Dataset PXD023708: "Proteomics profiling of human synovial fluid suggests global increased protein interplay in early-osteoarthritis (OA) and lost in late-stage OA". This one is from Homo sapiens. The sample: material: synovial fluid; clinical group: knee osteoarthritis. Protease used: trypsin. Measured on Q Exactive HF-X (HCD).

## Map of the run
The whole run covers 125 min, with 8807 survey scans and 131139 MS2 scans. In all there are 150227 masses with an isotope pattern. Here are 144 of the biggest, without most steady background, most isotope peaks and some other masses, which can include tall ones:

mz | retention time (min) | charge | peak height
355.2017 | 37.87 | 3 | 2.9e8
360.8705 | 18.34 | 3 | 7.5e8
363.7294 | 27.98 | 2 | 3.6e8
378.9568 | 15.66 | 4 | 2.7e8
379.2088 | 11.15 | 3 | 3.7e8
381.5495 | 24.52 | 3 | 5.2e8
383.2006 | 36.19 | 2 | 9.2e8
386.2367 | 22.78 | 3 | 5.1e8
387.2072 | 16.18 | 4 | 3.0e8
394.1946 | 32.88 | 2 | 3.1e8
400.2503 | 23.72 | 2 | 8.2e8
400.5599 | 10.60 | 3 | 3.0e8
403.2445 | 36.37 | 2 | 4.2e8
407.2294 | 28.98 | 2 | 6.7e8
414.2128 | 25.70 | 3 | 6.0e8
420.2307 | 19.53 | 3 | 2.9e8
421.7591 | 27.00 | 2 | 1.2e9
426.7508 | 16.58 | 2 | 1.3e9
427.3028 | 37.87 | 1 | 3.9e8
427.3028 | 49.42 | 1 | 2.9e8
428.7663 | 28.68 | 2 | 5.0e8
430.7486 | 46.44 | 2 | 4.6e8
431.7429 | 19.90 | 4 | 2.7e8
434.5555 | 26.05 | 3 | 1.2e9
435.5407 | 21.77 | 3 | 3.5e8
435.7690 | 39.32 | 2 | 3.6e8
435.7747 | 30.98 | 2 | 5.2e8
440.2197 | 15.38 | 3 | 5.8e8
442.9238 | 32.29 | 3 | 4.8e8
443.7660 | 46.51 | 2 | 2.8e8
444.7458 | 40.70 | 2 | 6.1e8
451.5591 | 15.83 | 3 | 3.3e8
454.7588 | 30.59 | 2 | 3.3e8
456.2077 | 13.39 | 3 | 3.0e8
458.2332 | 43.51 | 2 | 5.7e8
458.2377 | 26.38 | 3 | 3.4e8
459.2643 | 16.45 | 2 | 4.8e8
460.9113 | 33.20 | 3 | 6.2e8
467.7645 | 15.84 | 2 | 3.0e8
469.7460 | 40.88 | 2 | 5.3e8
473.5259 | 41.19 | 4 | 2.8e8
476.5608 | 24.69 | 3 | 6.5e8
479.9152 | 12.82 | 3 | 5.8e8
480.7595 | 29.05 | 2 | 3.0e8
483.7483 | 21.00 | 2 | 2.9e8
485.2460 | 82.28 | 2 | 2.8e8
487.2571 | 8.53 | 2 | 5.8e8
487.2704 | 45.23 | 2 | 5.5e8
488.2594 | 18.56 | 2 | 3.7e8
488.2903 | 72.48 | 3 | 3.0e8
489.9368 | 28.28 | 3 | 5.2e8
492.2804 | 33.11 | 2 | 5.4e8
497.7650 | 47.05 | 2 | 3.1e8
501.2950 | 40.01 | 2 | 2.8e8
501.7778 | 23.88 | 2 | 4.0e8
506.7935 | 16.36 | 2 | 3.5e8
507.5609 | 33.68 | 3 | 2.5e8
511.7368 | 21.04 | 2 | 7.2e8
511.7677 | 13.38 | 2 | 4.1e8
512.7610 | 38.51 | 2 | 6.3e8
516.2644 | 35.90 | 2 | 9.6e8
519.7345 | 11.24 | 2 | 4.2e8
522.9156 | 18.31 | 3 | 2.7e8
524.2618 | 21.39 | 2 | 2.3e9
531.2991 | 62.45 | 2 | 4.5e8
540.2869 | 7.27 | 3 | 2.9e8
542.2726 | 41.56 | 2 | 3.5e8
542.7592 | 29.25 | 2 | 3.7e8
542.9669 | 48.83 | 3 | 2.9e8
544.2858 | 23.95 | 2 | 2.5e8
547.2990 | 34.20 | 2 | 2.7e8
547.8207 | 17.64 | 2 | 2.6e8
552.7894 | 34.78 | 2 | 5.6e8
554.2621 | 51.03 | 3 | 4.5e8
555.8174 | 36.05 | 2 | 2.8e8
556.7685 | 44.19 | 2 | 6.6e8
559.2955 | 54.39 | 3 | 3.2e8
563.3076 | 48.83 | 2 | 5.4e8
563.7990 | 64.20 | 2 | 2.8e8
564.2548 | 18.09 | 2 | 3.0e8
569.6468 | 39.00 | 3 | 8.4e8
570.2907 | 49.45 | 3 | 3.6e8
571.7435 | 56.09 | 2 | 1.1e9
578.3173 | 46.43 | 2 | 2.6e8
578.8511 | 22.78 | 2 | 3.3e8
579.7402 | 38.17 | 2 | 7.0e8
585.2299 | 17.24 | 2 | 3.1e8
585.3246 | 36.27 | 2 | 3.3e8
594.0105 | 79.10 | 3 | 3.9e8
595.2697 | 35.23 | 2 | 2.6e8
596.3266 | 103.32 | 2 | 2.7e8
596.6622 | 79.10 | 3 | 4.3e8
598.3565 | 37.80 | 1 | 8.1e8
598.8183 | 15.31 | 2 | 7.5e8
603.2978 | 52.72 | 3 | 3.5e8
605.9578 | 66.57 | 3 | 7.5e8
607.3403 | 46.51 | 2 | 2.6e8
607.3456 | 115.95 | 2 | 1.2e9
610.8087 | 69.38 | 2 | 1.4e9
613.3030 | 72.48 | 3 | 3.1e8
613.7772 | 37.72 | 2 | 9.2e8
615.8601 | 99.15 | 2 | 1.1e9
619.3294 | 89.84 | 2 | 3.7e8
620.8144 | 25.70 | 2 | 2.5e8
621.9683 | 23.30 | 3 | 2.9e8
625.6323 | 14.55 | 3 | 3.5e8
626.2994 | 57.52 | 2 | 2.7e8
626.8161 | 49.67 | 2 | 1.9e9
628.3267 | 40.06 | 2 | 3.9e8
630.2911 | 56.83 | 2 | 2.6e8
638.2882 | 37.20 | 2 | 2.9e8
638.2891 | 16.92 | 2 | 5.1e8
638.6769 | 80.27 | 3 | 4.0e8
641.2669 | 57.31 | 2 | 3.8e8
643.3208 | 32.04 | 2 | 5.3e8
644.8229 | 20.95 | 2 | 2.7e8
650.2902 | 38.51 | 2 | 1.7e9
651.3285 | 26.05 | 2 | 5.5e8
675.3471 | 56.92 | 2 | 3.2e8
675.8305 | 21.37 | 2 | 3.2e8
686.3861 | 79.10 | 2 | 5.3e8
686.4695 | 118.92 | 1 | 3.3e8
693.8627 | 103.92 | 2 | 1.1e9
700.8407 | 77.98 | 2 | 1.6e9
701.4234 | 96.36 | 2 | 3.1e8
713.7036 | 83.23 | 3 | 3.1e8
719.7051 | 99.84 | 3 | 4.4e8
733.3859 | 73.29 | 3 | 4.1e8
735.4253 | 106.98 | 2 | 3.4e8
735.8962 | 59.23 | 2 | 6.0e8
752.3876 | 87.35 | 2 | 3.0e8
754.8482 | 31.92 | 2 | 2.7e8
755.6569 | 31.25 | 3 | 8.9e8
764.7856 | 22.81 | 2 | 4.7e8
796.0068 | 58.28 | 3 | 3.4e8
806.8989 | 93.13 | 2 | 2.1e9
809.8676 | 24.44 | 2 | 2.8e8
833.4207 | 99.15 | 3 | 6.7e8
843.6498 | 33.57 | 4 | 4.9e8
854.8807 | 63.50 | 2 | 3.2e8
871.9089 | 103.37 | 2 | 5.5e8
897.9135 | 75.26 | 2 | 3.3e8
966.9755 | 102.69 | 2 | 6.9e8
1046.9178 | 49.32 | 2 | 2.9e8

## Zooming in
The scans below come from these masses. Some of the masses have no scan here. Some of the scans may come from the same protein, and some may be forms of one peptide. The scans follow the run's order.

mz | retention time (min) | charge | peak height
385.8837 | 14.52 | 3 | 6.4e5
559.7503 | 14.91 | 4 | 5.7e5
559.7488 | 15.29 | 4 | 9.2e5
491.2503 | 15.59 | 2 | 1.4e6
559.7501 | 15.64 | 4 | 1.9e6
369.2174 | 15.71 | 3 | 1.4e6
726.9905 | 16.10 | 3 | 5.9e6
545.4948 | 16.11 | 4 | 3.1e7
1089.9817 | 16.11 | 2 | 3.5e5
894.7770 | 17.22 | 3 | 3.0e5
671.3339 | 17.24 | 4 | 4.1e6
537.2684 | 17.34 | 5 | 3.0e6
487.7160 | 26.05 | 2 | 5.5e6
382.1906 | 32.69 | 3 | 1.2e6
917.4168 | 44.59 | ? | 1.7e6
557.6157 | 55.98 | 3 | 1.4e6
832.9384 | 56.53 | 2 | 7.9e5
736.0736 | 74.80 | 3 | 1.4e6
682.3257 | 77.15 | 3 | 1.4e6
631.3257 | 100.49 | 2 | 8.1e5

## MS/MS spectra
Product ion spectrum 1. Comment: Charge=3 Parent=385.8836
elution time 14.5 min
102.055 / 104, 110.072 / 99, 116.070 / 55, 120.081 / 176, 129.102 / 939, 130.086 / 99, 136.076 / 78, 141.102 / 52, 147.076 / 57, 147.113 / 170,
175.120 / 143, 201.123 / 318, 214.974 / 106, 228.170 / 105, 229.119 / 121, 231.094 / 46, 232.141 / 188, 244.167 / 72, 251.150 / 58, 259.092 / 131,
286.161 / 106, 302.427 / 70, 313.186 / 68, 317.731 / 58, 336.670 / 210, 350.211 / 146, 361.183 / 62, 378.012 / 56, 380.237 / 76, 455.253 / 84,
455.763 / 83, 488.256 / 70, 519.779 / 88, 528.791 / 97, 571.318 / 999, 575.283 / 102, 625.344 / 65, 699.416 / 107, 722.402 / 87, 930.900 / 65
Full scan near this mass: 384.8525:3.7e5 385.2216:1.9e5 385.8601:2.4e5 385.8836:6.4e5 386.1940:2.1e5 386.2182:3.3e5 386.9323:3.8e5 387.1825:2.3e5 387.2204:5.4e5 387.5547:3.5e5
Candidate: VEEVKPLEGR
Confidence in the match: very strong
From: Neural cell adhesion molecule L1-like protein (CHL1, O00533)
What each peak is:
* 175.120 = y1
* 232.141 = y2
* 361.183 = y3
* 571.318 = y5
* 286.161 = y5^2
* 699.416 = y6
* 350.211 = y6^2
* 528.791 = y9^2
* 229.119 = b2
* 455.253 = y8-H2O^2
* 519.779 = y9-H2O^2
* 201.123 = a2
* 228.170 = internal VK
* 259.092 = internal EE
* 102.055 = Imm-E

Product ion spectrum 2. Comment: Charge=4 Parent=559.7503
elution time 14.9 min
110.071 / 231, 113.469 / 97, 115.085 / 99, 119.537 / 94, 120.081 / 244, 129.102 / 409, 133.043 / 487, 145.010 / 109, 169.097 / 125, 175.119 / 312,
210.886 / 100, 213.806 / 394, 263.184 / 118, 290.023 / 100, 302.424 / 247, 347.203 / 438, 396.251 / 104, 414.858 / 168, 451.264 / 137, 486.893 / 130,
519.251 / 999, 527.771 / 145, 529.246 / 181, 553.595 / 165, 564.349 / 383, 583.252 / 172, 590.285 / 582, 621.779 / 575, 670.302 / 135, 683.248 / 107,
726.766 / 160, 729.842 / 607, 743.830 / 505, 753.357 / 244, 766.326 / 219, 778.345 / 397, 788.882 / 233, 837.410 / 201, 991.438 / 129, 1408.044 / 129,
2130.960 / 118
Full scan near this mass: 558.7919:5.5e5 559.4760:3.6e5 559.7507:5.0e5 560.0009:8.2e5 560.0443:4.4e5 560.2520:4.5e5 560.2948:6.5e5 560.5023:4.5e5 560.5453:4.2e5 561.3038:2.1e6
Candidate: TC[Carbamidomethyl]NH[Carbamidomethyl]PVPQHGGPFC[Carbamidomethyl]AGDATR
Confidence in the match: very weak
Runners-up: [Carbamidomethyl]-TC[Carbamidomethyl]NHPVPQHGGPFC[Carbamidomethyl]AGDATR - very weak
Too few site-determining ions to place the modification firmly.
From: Properdin (CFP, P27918), if the peptide is right
What each peak is (top candidate):
* 175.119 = y1
* 347.203 = y3
* 519.251 = y5
* 590.285 = y6
* 766.326 = b6
* 991.438 = b8
* 621.779 = b11^2
* 414.858 = b11^3
* 670.302 = b12^2
* 743.830 = b13^2
* 110.071 = Imm-H
* 120.081 = Imm-F
* 133.043 = Imm-C(cam)

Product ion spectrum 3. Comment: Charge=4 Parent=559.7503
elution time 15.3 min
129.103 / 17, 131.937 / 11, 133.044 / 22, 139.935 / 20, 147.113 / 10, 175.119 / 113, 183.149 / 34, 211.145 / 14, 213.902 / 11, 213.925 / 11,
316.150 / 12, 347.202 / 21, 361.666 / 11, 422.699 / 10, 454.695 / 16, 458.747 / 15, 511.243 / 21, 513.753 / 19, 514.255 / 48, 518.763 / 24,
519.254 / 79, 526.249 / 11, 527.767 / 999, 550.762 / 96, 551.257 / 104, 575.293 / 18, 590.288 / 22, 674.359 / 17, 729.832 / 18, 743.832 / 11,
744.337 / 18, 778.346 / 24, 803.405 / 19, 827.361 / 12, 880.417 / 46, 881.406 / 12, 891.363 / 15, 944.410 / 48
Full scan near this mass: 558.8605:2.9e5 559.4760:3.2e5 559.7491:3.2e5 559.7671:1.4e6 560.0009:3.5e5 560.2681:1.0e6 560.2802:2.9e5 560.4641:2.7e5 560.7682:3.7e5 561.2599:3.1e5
Candidate: TC[Carbamidomethyl]NHPVPQH[Carbamidomethyl]GGPFC[Carbamidomethyl]AGDATR
Confidence in the match: very weak
Runners-up: TC[Carbamidomethyl]NH[Carbamidomethyl]PVPQHGGPFC[Carbamidomethyl]AGDATR - very weak; [Carbamidomethyl]-TC[Carbamidomethyl]NHPVPQHGGPFC[Carbamidomethyl]AGDATR - very weak
Too few site-determining ions to place the modification firmly.
From: Properdin (CFP, P27918), if the peptide is right
What each peak is (top candidate):
* 175.119 = y1
* 347.202 = y3
* 519.254 = y5
* 590.288 = y6
* 743.832 = b13^2
* 133.044 = Imm-C(cam)
* 744.337 = b13^2 iso1

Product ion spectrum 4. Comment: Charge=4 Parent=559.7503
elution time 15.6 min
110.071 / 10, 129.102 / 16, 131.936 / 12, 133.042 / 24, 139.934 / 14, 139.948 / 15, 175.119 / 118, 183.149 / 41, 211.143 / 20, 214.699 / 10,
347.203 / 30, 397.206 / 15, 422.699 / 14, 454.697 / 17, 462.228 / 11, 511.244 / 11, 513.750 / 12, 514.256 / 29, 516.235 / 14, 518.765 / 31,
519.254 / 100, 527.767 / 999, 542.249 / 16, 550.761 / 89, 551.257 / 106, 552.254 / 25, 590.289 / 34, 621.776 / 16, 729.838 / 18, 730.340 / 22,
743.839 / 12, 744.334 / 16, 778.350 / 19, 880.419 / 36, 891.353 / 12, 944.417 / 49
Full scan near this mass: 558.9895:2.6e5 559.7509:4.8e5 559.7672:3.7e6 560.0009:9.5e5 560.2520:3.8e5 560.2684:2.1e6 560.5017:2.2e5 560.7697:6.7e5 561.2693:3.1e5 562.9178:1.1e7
Candidate: TC[Carbamidomethyl]NHPVPQH[Carbamidomethyl]GGPFC[Carbamidomethyl]AGDATR
Confidence in the match: very weak
Runners-up: TC[Carbamidomethyl]NH[Carbamidomethyl]PVPQHGGPFC[Carbamidomethyl]AGDATR - very weak; [Carbamidomethyl]-TC[Carbamidomethyl]NHPVPQHGGPFC[Carbamidomethyl]AGDATR - very weak
Too few site-determining ions to place the modification firmly.
From: Properdin (CFP, P27918), if the peptide is right
What each peak is (top candidate):
* 175.119 = y1
* 347.203 = y3
* 462.228 = y4
* 519.254 = y5
* 590.289 = y6
* 621.776 = b11^2
* 743.839 = b13^2
* 110.071 = Imm-H
* 133.042 = Imm-C(cam)
* 744.334 = b13^2 iso1

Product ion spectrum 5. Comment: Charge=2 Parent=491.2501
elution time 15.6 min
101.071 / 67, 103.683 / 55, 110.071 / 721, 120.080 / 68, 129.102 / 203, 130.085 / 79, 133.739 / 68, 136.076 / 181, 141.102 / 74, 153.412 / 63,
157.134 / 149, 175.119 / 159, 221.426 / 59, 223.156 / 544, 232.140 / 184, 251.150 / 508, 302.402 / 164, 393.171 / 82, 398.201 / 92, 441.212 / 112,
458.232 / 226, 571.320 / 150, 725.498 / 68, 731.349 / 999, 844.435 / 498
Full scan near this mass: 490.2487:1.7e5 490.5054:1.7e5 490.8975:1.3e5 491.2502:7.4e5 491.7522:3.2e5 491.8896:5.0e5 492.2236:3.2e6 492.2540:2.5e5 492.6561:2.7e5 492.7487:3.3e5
Candidate: HLC[Carbamidomethyl]LPEGR
Confidence in the match: very strong
From: Ficolin-3 (FCN3, O75636)
What each peak is:
* 175.119 = y1
* 232.140 = y2
* 458.232 = y4
* 571.320 = y5
* 731.349 = y6
* 844.435 = y7
* 251.150 = b2
* 441.212 = y4-NH3
* 393.171 = b3-H2O
* 223.156 = a2
* 110.071 = Imm-H

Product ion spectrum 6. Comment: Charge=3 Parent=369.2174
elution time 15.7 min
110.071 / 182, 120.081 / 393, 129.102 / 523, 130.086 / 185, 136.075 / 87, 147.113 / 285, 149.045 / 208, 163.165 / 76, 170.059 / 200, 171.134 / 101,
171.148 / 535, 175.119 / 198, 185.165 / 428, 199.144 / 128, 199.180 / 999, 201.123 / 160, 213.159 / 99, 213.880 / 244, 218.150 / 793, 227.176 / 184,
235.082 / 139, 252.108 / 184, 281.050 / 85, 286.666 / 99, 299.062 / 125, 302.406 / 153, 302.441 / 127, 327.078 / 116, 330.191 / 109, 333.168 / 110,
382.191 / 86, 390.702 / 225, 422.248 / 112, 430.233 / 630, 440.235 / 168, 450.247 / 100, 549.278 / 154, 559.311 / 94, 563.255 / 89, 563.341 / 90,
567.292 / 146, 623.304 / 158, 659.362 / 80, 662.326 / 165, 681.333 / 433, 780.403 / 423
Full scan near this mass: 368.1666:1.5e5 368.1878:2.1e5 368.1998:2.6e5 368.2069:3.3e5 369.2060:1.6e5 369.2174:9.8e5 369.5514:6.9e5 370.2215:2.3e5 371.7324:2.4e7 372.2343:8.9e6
Candidate: LLVVNHPDAK
Confidence in the match: very strong
From: Serum paraoxonase/arylesterase 1 (PON1, P27169)
What each peak is:
* 147.113 = y1
* 218.150 = y2
* 430.233 = y4
* 567.292 = y5
* 681.333 = y6
* 780.403 = y7
* 390.702 = y7^2
* 440.235 = y8^2
* 227.176 = b2
* 129.102 = y1-H2O
* 130.086 = y1-NH3
* 201.123 = y2-NH3
* 549.278 = y5-H2O
* 382.191 = y7-NH3^2
* 330.191 = b6-NH3^2
* 199.180 = a2
* 171.148 = internal VV-CO
* 185.165 = internal LV-CO
* 199.144 = internal VV
* 213.159 = internal LV
* 252.108 = internal NH
* 450.247 = internal VVNH
* 110.071 = Imm-H

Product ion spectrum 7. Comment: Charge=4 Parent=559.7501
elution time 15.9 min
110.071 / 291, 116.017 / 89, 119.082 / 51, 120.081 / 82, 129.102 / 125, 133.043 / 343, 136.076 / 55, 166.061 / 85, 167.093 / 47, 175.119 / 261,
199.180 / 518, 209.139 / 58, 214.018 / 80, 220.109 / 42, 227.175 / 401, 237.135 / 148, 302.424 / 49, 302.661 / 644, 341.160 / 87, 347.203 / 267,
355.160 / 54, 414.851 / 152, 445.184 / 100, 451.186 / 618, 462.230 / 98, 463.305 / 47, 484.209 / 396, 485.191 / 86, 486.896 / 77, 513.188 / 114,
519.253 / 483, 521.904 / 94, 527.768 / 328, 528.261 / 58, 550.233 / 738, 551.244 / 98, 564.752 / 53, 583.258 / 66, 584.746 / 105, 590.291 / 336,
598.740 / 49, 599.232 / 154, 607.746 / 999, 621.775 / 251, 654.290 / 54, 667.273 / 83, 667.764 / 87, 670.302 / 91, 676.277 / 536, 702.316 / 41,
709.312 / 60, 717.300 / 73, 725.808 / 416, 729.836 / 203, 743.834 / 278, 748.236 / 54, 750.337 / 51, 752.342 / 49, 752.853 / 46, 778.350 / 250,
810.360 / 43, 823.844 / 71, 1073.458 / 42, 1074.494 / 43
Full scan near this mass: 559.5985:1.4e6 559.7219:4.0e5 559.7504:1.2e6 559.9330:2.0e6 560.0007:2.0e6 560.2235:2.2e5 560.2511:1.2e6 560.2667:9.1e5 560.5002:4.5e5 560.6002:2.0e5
Candidate: TC[Carbamidomethyl]NHPVPQH[Carbamidomethyl]GGPFC[Carbamidomethyl]AGDATR
Confidence in the match: moderate
From: Properdin (CFP, P27918), if the peptide is right
What each peak is:
* 175.119 = y1
* 347.203 = y3
* 462.230 = y4
* 519.253 = y5
* 590.291 = y6
* 513.188 = b4
* 709.312 = b6
* 355.160 = b6^2
* 564.752 = b9^2
* 621.775 = b11^2
* 414.851 = b11^3
* 670.302 = b12^2
* 743.834 = b13^2
* 823.844 = b14^2
* 584.746 = b10-NH3^2
* 485.191 = a4
* 110.071 = Imm-H
* 120.081 = Imm-F
* 133.043 = Imm-C(cam)

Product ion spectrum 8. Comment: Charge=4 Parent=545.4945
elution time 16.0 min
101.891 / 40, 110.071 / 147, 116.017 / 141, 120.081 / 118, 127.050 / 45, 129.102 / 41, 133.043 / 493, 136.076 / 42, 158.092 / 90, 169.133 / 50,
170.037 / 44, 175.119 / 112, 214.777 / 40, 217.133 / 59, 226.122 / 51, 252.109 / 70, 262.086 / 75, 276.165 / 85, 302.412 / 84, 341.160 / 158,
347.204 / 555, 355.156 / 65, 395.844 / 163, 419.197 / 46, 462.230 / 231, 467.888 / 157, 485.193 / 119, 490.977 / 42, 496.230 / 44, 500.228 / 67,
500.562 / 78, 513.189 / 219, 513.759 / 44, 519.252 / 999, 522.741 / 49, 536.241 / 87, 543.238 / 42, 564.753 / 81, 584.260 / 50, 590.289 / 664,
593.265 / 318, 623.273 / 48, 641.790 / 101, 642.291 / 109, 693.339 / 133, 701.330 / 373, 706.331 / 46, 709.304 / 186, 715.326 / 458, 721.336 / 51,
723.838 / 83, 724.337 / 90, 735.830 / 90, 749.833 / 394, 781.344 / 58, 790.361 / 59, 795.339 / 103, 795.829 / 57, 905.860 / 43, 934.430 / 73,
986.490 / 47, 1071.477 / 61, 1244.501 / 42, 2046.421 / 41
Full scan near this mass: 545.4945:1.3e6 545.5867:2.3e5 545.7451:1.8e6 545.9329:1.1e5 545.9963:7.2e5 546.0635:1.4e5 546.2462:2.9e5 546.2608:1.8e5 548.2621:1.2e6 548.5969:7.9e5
Candidate: TC[Carbamidomethyl]NHPVPQHGGPFC[Carbamidomethyl]AGDATR
Confidence in the match: very strong
From: Properdin (CFP, P27918)
What each peak is:
* 175.119 = y1
* 276.165 = y2
* 347.204 = y3
* 462.230 = y4
* 519.252 = y5
* 590.289 = y6
* 623.273 = y12^2
* 735.830 = y14^2
* 262.086 = b2
* 513.189 = b4
* 709.304 = b6
* 355.156 = b6^2
* 1071.477 = b9
* 536.241 = b9^2
* 564.753 = b10^2
* 593.265 = b11^2
* 395.844 = b11^3
* 641.790 = b12^2
* 715.326 = b13^2
* 795.339 = b14^2
* 158.092 = y1-NH3
* 584.260 = b11-H2O^2
* 485.193 = a4
* 252.109 = internal NH
* 110.071 = Imm-H
* 120.081 = Imm-F
* 133.043 = Imm-C(cam)
* 642.291 = b12^2 iso1

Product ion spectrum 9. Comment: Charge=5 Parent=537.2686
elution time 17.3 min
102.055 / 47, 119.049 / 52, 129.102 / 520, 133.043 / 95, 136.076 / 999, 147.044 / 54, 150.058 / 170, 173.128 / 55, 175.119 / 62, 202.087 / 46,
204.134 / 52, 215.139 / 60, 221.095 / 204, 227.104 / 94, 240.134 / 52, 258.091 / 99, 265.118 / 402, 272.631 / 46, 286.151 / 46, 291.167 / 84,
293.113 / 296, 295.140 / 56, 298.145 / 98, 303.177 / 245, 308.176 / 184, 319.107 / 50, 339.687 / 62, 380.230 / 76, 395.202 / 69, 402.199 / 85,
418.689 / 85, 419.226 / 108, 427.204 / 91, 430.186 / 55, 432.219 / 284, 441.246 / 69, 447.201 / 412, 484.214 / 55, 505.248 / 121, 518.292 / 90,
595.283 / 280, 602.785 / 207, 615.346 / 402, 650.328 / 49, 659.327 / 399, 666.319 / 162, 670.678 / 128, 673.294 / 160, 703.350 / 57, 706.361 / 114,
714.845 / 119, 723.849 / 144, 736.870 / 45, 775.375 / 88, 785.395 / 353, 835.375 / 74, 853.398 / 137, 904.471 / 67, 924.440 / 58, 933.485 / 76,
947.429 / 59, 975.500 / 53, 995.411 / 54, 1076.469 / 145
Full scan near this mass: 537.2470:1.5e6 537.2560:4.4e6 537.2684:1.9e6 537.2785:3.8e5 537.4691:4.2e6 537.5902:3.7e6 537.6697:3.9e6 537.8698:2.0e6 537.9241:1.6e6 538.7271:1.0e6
Candidate: KC[Carbamidomethyl]SAPEPSQKPPGKPC[Carbamidomethyl]PGLAYEQR
Confidence in the match: strong
From: Properdin (CFP, P27918)
What each peak is:
* 175.119 = y1
* 303.177 = y2
* 432.219 = y3
* 595.283 = y4
* 298.145 = y4^2
* 666.319 = y5
* 933.485 = y8
* 736.870 = y13^2
* 785.395 = y14^2
* 670.678 = y18^3
* 447.201 = b4
* 272.631 = b5^2
* 673.294 = b6
* 286.151 = y2-NH3
* 904.471 = y16-H2O^2
* 484.214 = b9-H2O^2
* 319.107 = internal C[Carbamidomethyl]SA
* 380.230 = internal KPPG
* 441.246 = internal PSQK
* 102.055 = Imm-E
* 133.043 = Imm-C(cam)
* 136.076 = Imm-Y
Apparently also in the isolation window: YEIKEGDC[Carbamidomethyl]PVQSGK [z=3] - y2 204.134, y3 291.167, b2 293.113, y4 419.226, y5 518.292, y6 615.346, y7 775.375, y9 947.429, b8 995.411, y10 1076.469

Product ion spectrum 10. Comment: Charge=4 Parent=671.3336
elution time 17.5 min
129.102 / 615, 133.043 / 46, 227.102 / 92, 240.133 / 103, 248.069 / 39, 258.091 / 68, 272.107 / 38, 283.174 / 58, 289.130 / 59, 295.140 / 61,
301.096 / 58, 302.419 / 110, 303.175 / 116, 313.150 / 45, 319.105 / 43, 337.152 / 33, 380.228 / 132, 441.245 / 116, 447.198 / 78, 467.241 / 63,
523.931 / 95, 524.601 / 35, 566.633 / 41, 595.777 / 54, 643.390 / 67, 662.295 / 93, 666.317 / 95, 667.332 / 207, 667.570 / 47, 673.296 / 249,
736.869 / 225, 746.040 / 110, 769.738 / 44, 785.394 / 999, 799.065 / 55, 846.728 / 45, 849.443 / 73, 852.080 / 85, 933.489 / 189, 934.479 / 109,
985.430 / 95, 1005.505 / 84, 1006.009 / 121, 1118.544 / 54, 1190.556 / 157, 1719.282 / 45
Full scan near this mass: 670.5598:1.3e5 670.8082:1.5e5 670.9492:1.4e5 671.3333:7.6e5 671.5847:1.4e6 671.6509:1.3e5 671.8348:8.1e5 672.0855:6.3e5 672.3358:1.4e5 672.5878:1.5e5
The same neutral mass as scan 9, at another charge and at about the same time. Shared peaks include that scan's b4, b6, y2, y5, y8, y13^2 and y14^2.
Candidate: KC[Carbamidomethyl]SAPEPSQKPPGKPC[Carbamidomethyl]PGLAYEQR
Confidence in the match: very strong
From: Properdin (CFP, P27918)
What each peak is:
* 303.175 = y2
* 666.317 = y5
* 933.489 = y8
* 467.241 = y8^2
* 1190.556 = y10
* 595.777 = y10^2
* 736.869 = y13^2
* 785.394 = y14^2
* 523.931 = y14^3
* 849.443 = y15^2
* 566.633 = y15^3
* 1005.505 = y18^2
* 1118.544 = y20^2
* 746.040 = y20^3
* 769.738 = y21^3
* 852.080 = y23^3
* 289.130 = b2
* 447.198 = b4
* 673.296 = b6
* 337.152 = b6^2
* 985.430 = b9
* 272.107 = b2-NH3
* 227.102 = internal PE
* 248.069 = internal C[Carbamidomethyl]S
* 258.091 = internal PC[Carbamidomethyl]
* 283.174 = internal PGK
* 295.140 = internal PSQ-H2O
* 301.096 = internal C[Carbamidomethyl]SA-H2O
* 313.150 = internal PSQ
* 319.105 = internal C[Carbamidomethyl]SA
* 380.228 = internal KPPG
* 441.245 = internal PSQK
* 133.043 = Imm-C(cam)
* 1006.009 = y18^2 iso1

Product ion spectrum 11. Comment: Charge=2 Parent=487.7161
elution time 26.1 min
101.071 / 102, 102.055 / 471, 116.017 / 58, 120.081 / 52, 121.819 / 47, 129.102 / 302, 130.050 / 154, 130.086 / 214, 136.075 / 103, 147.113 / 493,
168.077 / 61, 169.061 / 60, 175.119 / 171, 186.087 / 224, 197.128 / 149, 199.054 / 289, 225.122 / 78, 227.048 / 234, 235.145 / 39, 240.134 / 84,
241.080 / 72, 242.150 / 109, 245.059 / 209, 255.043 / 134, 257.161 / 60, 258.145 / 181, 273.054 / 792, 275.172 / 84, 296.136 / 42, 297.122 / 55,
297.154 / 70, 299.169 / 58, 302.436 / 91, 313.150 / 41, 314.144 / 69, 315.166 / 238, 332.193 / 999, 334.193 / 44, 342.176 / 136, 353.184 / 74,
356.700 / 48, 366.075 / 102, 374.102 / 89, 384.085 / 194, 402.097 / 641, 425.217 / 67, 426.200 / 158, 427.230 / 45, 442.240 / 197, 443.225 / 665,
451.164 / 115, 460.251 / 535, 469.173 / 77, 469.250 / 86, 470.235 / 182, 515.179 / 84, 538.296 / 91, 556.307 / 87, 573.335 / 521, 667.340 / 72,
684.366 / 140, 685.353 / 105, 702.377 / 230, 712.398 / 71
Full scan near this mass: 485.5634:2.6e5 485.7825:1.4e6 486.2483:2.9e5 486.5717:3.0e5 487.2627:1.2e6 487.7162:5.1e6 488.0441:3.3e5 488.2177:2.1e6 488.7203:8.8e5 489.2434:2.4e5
Candidate: C[Pyro-carbamidomethyl]EELQGQK
Confidence in the match: moderate
From: Properdin (CFP, P27918), if the peptide is right
What each peak is:
* 147.113 = y1
* 275.172 = y2
* 332.193 = y3
* 460.251 = y4
* 573.335 = y5
* 702.377 = y6
* 273.054 = b2
* 402.097 = b3
* 515.179 = b4
* 129.102 = y1-H2O
* 130.086 = y1-NH3
* 257.161 = y2-H2O
* 258.145 = y2-NH3
* 315.166 = y3-NH3
* 442.240 = y4-H2O
* 443.225 = y4-NH3
* 556.307 = y5-NH3
* 684.366 = y6-H2O
* 685.353 = y6-NH3
* 255.043 = b2-H2O
* 384.085 = b3-H2O
* 116.017 = a1
* 245.059 = a2
* 374.102 = a3
* 186.087 = internal QG
* 242.150 = internal LQ
* 299.169 = internal LQG
* 314.144 = internal QGQ
* 427.230 = internal LQGQ
* 101.071 = Imm-Q
* 102.055 = Imm-E

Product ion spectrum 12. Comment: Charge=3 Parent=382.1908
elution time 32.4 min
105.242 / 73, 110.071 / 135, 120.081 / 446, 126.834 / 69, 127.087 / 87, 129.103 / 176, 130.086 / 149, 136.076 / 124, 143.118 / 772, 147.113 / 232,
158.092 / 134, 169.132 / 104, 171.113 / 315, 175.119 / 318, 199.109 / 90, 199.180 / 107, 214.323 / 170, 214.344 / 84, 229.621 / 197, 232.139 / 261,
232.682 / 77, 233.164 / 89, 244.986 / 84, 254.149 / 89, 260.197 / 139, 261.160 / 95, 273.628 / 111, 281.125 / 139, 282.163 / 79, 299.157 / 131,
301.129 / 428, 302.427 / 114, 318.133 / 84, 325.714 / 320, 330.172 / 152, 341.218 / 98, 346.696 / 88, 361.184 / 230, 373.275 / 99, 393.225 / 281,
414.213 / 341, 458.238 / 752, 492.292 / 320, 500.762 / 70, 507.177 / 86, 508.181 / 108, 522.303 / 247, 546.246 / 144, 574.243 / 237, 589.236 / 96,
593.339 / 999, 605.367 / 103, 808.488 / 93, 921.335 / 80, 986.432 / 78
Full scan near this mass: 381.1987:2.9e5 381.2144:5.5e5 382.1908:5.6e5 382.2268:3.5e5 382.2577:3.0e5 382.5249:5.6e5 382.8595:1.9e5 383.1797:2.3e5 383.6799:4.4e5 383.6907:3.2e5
Against scan 5, this peptide measures about 163.06 Da heavier. Recurring here: scan 5's y1, y2 and y4. Moved by the same mass: that scan's b2 to 414.213 (b3 here).
Candidate: YHLC[Carbamidomethyl]LPEGR
Confidence in the match: very strong
From: Ficolin-3 (FCN3, O75636)
What each peak is:
* 175.119 = y1
* 232.139 = y2
* 361.184 = y3
* 458.238 = y4
* 229.621 = y4^2
* 301.129 = b2
* 414.213 = b3
* 574.243 = b4
* 158.092 = y1-NH3
* 546.246 = a4
* 110.071 = Imm-H
* 136.076 = Imm-Y

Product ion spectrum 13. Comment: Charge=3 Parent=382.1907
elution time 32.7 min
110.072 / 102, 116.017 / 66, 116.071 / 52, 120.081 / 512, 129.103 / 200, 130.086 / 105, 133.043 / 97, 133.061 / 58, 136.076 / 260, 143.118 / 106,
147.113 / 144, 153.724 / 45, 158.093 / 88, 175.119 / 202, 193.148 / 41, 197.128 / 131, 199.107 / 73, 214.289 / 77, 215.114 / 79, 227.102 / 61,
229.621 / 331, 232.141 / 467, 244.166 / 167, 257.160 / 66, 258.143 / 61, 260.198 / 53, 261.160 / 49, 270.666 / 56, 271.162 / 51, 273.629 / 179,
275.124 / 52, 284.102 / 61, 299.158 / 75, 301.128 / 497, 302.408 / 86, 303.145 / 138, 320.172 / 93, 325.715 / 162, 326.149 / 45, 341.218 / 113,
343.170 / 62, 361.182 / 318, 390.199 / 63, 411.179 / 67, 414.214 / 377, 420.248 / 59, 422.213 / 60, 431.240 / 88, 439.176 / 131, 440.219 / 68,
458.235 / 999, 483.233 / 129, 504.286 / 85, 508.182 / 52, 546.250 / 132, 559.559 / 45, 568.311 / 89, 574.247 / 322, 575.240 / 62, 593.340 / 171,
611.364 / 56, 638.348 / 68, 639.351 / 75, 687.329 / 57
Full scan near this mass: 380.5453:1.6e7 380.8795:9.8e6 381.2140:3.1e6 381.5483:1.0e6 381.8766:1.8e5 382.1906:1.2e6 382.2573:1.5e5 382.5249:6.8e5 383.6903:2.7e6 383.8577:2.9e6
The same precursor as scan 12 and at about the same time. Shared peaks include that scan's b2, b3, b4, y1, y2, y3, y4 and y4^2.
Candidate: YHLC[Carbamidomethyl]LPEGR
Confidence in the match: very strong
From: Ficolin-3 (FCN3, O75636)
What each peak is:
* 175.119 = y1
* 232.141 = y2
* 361.182 = y3
* 458.235 = y4
* 229.621 = y4^2
* 301.128 = b2
* 414.214 = b3
* 574.247 = b4
* 687.329 = b5
* 158.093 = y1-NH3
* 215.114 = y2-NH3
* 343.170 = y3-H2O
* 440.219 = y4-H2O
* 546.250 = a4
* 199.107 = internal PE-CO
* 227.102 = internal PE
* 411.179 = internal HLC[Carbamidomethyl]
* 110.072 = Imm-H
* 133.043 = Imm-C(cam)
* 136.076 = Imm-Y

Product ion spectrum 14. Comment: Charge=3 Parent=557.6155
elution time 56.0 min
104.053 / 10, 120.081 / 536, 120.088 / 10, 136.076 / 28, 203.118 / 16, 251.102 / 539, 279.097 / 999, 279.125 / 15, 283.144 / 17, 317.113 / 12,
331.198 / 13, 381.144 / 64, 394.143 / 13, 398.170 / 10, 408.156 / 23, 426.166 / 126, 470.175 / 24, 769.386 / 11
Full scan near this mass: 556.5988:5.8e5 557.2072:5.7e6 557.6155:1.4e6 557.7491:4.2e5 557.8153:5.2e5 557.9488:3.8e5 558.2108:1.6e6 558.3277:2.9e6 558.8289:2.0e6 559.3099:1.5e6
Candidate: none found

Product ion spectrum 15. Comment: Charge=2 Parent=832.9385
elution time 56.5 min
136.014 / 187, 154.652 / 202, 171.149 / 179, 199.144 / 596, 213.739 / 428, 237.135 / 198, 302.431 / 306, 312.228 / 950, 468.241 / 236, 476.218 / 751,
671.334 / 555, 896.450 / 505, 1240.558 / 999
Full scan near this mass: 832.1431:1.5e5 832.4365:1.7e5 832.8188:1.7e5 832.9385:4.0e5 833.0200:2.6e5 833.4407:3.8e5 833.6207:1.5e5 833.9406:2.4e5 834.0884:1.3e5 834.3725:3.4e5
Candidate: VVLLPSC[Carbamidomethyl]PGAPGSPGEK
Confidence in the match: strong
From: Ficolin-3 (FCN3, O75636)
What each peak is:
* 671.334 = y7
* 896.450 = y10
* 1240.558 = y13
* 199.144 = b2
* 312.228 = b3
* 171.149 = a2

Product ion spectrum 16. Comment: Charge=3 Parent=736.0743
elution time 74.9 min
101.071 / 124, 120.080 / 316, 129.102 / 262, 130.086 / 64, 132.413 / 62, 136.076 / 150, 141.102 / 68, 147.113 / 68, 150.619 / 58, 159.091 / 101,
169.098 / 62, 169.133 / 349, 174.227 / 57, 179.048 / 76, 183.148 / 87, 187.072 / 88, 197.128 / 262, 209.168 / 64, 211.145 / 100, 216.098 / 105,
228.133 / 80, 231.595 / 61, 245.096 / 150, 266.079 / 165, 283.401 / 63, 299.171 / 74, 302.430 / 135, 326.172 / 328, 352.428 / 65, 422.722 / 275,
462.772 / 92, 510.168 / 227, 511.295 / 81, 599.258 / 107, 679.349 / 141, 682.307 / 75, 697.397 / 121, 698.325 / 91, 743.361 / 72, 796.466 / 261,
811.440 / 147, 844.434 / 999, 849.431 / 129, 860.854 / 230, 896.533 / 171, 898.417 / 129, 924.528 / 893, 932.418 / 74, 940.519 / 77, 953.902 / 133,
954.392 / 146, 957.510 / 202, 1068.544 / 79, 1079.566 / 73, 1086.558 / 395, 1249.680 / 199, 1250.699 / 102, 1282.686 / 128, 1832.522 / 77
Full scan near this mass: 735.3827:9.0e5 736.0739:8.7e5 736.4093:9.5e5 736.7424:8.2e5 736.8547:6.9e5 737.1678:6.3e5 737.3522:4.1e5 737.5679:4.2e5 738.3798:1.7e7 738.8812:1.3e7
Candidate: LNALREVQPVELPNC[Carbamidomethyl]NLVK
Confidence in the match: very strong
From: Serum paraoxonase/arylesterase 1 (PON1, P27169)
What each peak is:
* 147.113 = y1
* 844.434 = y7
* 422.722 = y7^2
* 957.510 = y8
* 1086.558 = y9
* 1282.686 = y11
* 228.133 = b2
* 299.171 = b3
* 697.397 = b6
* 796.466 = b7
* 924.528 = b8
* 462.772 = b8^2
* 511.295 = b9^2
* 1249.680 = b11
* 129.102 = y1-H2O
* 130.086 = y1-NH3
* 1068.544 = y9-H2O
* 896.533 = a8
* 169.133 = internal PV-CO
* 183.148 = internal LP-CO
* 197.128 = internal PV
* 211.145 = internal LP
* 326.172 = internal PVE
* 599.258 = internal PNC[Carbamidomethyl]NL
* 698.325 = internal PNC[Carbamidomethyl]NLV
* 101.071 = Imm-Q

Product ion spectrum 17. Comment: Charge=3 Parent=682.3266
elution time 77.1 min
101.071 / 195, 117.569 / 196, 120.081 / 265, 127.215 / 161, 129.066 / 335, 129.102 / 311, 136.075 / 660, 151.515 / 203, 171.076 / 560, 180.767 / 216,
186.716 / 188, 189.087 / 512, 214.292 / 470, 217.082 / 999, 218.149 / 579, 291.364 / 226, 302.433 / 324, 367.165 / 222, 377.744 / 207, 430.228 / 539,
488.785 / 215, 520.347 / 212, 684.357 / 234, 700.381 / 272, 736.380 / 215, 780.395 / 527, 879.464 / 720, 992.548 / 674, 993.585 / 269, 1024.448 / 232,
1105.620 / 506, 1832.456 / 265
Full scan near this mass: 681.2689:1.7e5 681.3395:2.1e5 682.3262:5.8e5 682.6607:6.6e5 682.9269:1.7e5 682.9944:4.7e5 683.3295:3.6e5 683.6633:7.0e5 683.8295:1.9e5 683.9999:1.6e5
Against scan 6, the neutral mass is about 939.33 Da heavier. Recurring here: scan 6's y2, y4 and y7.
Candidate: TDEDNAMYLLVVNHPDAK
Confidence in the match: strong
From: Serum paraoxonase/arylesterase 1 (PON1, P27169)
What each peak is:
* 218.149 = y2
* 430.228 = y4
* 780.395 = y7
* 879.464 = y8
* 992.548 = y9
* 1105.620 = y10
* 217.082 = b2
* 129.102 = y1-H2O
* 189.087 = a2
* 136.075 = Imm-Y

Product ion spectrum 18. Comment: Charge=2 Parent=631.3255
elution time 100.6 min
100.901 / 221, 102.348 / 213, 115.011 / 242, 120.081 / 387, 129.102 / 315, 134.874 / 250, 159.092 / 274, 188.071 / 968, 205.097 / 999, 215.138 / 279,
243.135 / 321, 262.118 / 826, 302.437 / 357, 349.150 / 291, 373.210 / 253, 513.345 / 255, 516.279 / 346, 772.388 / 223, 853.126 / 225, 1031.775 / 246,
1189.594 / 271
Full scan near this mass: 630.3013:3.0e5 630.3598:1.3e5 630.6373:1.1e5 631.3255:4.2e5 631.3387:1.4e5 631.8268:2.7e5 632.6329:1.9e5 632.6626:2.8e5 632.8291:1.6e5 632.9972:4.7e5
Candidate: ELLSQGATLSGW
Confidence in the match: strong
From: Ficolin-3 (FCN3, O75636)
What each peak is:
* 205.097 = y1
* 262.118 = y2
* 349.150 = y3
* 243.135 = b2
* 215.138 = a2
* 373.210 = internal ATLS
* 159.092 = Imm-W

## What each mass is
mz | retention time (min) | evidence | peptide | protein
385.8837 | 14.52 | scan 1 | VEEVKPLEGR | CHL1
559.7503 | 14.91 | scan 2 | TC[Carbamidomethyl]NH[Carbamidomethyl]PVPQHGGPFC[Carbamidomethyl]AGDATR (only a guess) | CFP, if the peptide is right
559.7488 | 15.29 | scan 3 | TC[Carbamidomethyl]NHPVPQH[Carbamidomethyl]GGPFC[Carbamidomethyl]AGDATR (only a guess) | CFP, if the peptide is right
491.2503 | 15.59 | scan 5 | HLC[Carbamidomethyl]LPEGR | FCN3
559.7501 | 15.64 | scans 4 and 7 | TC[Carbamidomethyl]NHPVPQH[Carbamidomethyl]GGPFC[Carbamidomethyl]AGDATR (uncertain) | CFP, if the peptide is right
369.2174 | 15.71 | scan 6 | LLVVNHPDAK | PON1
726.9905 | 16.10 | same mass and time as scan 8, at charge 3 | TC[Carbamidomethyl]NHPVPQHGGPFC[Carbamidomethyl]AGDATR | CFP
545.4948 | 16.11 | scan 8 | TC[Carbamidomethyl]NHPVPQHGGPFC[Carbamidomethyl]AGDATR | CFP
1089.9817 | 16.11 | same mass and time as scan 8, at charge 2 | TC[Carbamidomethyl]NHPVPQHGGPFC[Carbamidomethyl]AGDATR | CFP
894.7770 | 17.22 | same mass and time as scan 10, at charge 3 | KC[Carbamidomethyl]SAPEPSQKPPGKPC[Carbamidomethyl]PGLAYEQR | CFP
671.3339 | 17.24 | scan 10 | KC[Carbamidomethyl]SAPEPSQKPPGKPC[Carbamidomethyl]PGLAYEQR | CFP
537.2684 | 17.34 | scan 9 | KC[Carbamidomethyl]SAPEPSQKPPGKPC[Carbamidomethyl]PGLAYEQR | CFP
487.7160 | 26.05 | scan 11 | C[Pyro-carbamidomethyl]EELQGQK (uncertain) | CFP, if the peptide is right
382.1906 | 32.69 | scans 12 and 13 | YHLC[Carbamidomethyl]LPEGR | FCN3
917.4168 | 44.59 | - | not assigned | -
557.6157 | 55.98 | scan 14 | not assigned | -
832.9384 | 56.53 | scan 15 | VVLLPSC[Carbamidomethyl]PGAPGSPGEK | FCN3
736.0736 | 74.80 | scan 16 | LNALREVQPVELPNC[Carbamidomethyl]NLVK | PON1
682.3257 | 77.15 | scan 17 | TDEDNAMYLLVVNHPDAK | PON1
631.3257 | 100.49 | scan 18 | ELLSQGATLSGW | FCN3

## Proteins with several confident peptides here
- Scans 5, 12, 13, 15 and 18: 4 peptides of Ficolin-3 (FCN3, O75636). These scans cover residues 40-56 and 95-115 of its 299 residues.
- Scans 6, 16 and 17: 3 peptides of Serum paraoxonase/arylesterase 1 (PON1, P27169). These scans cover residues 28-46 and 121-138 of its 355 residues.
- Scans 8, 9 and 10: 2 peptides of Properdin (CFP, P27918). These scans cover residues 223-246 and 283-302 of its 469 residues. Scans 2, 3, 4, 7 and 11 may belong here too.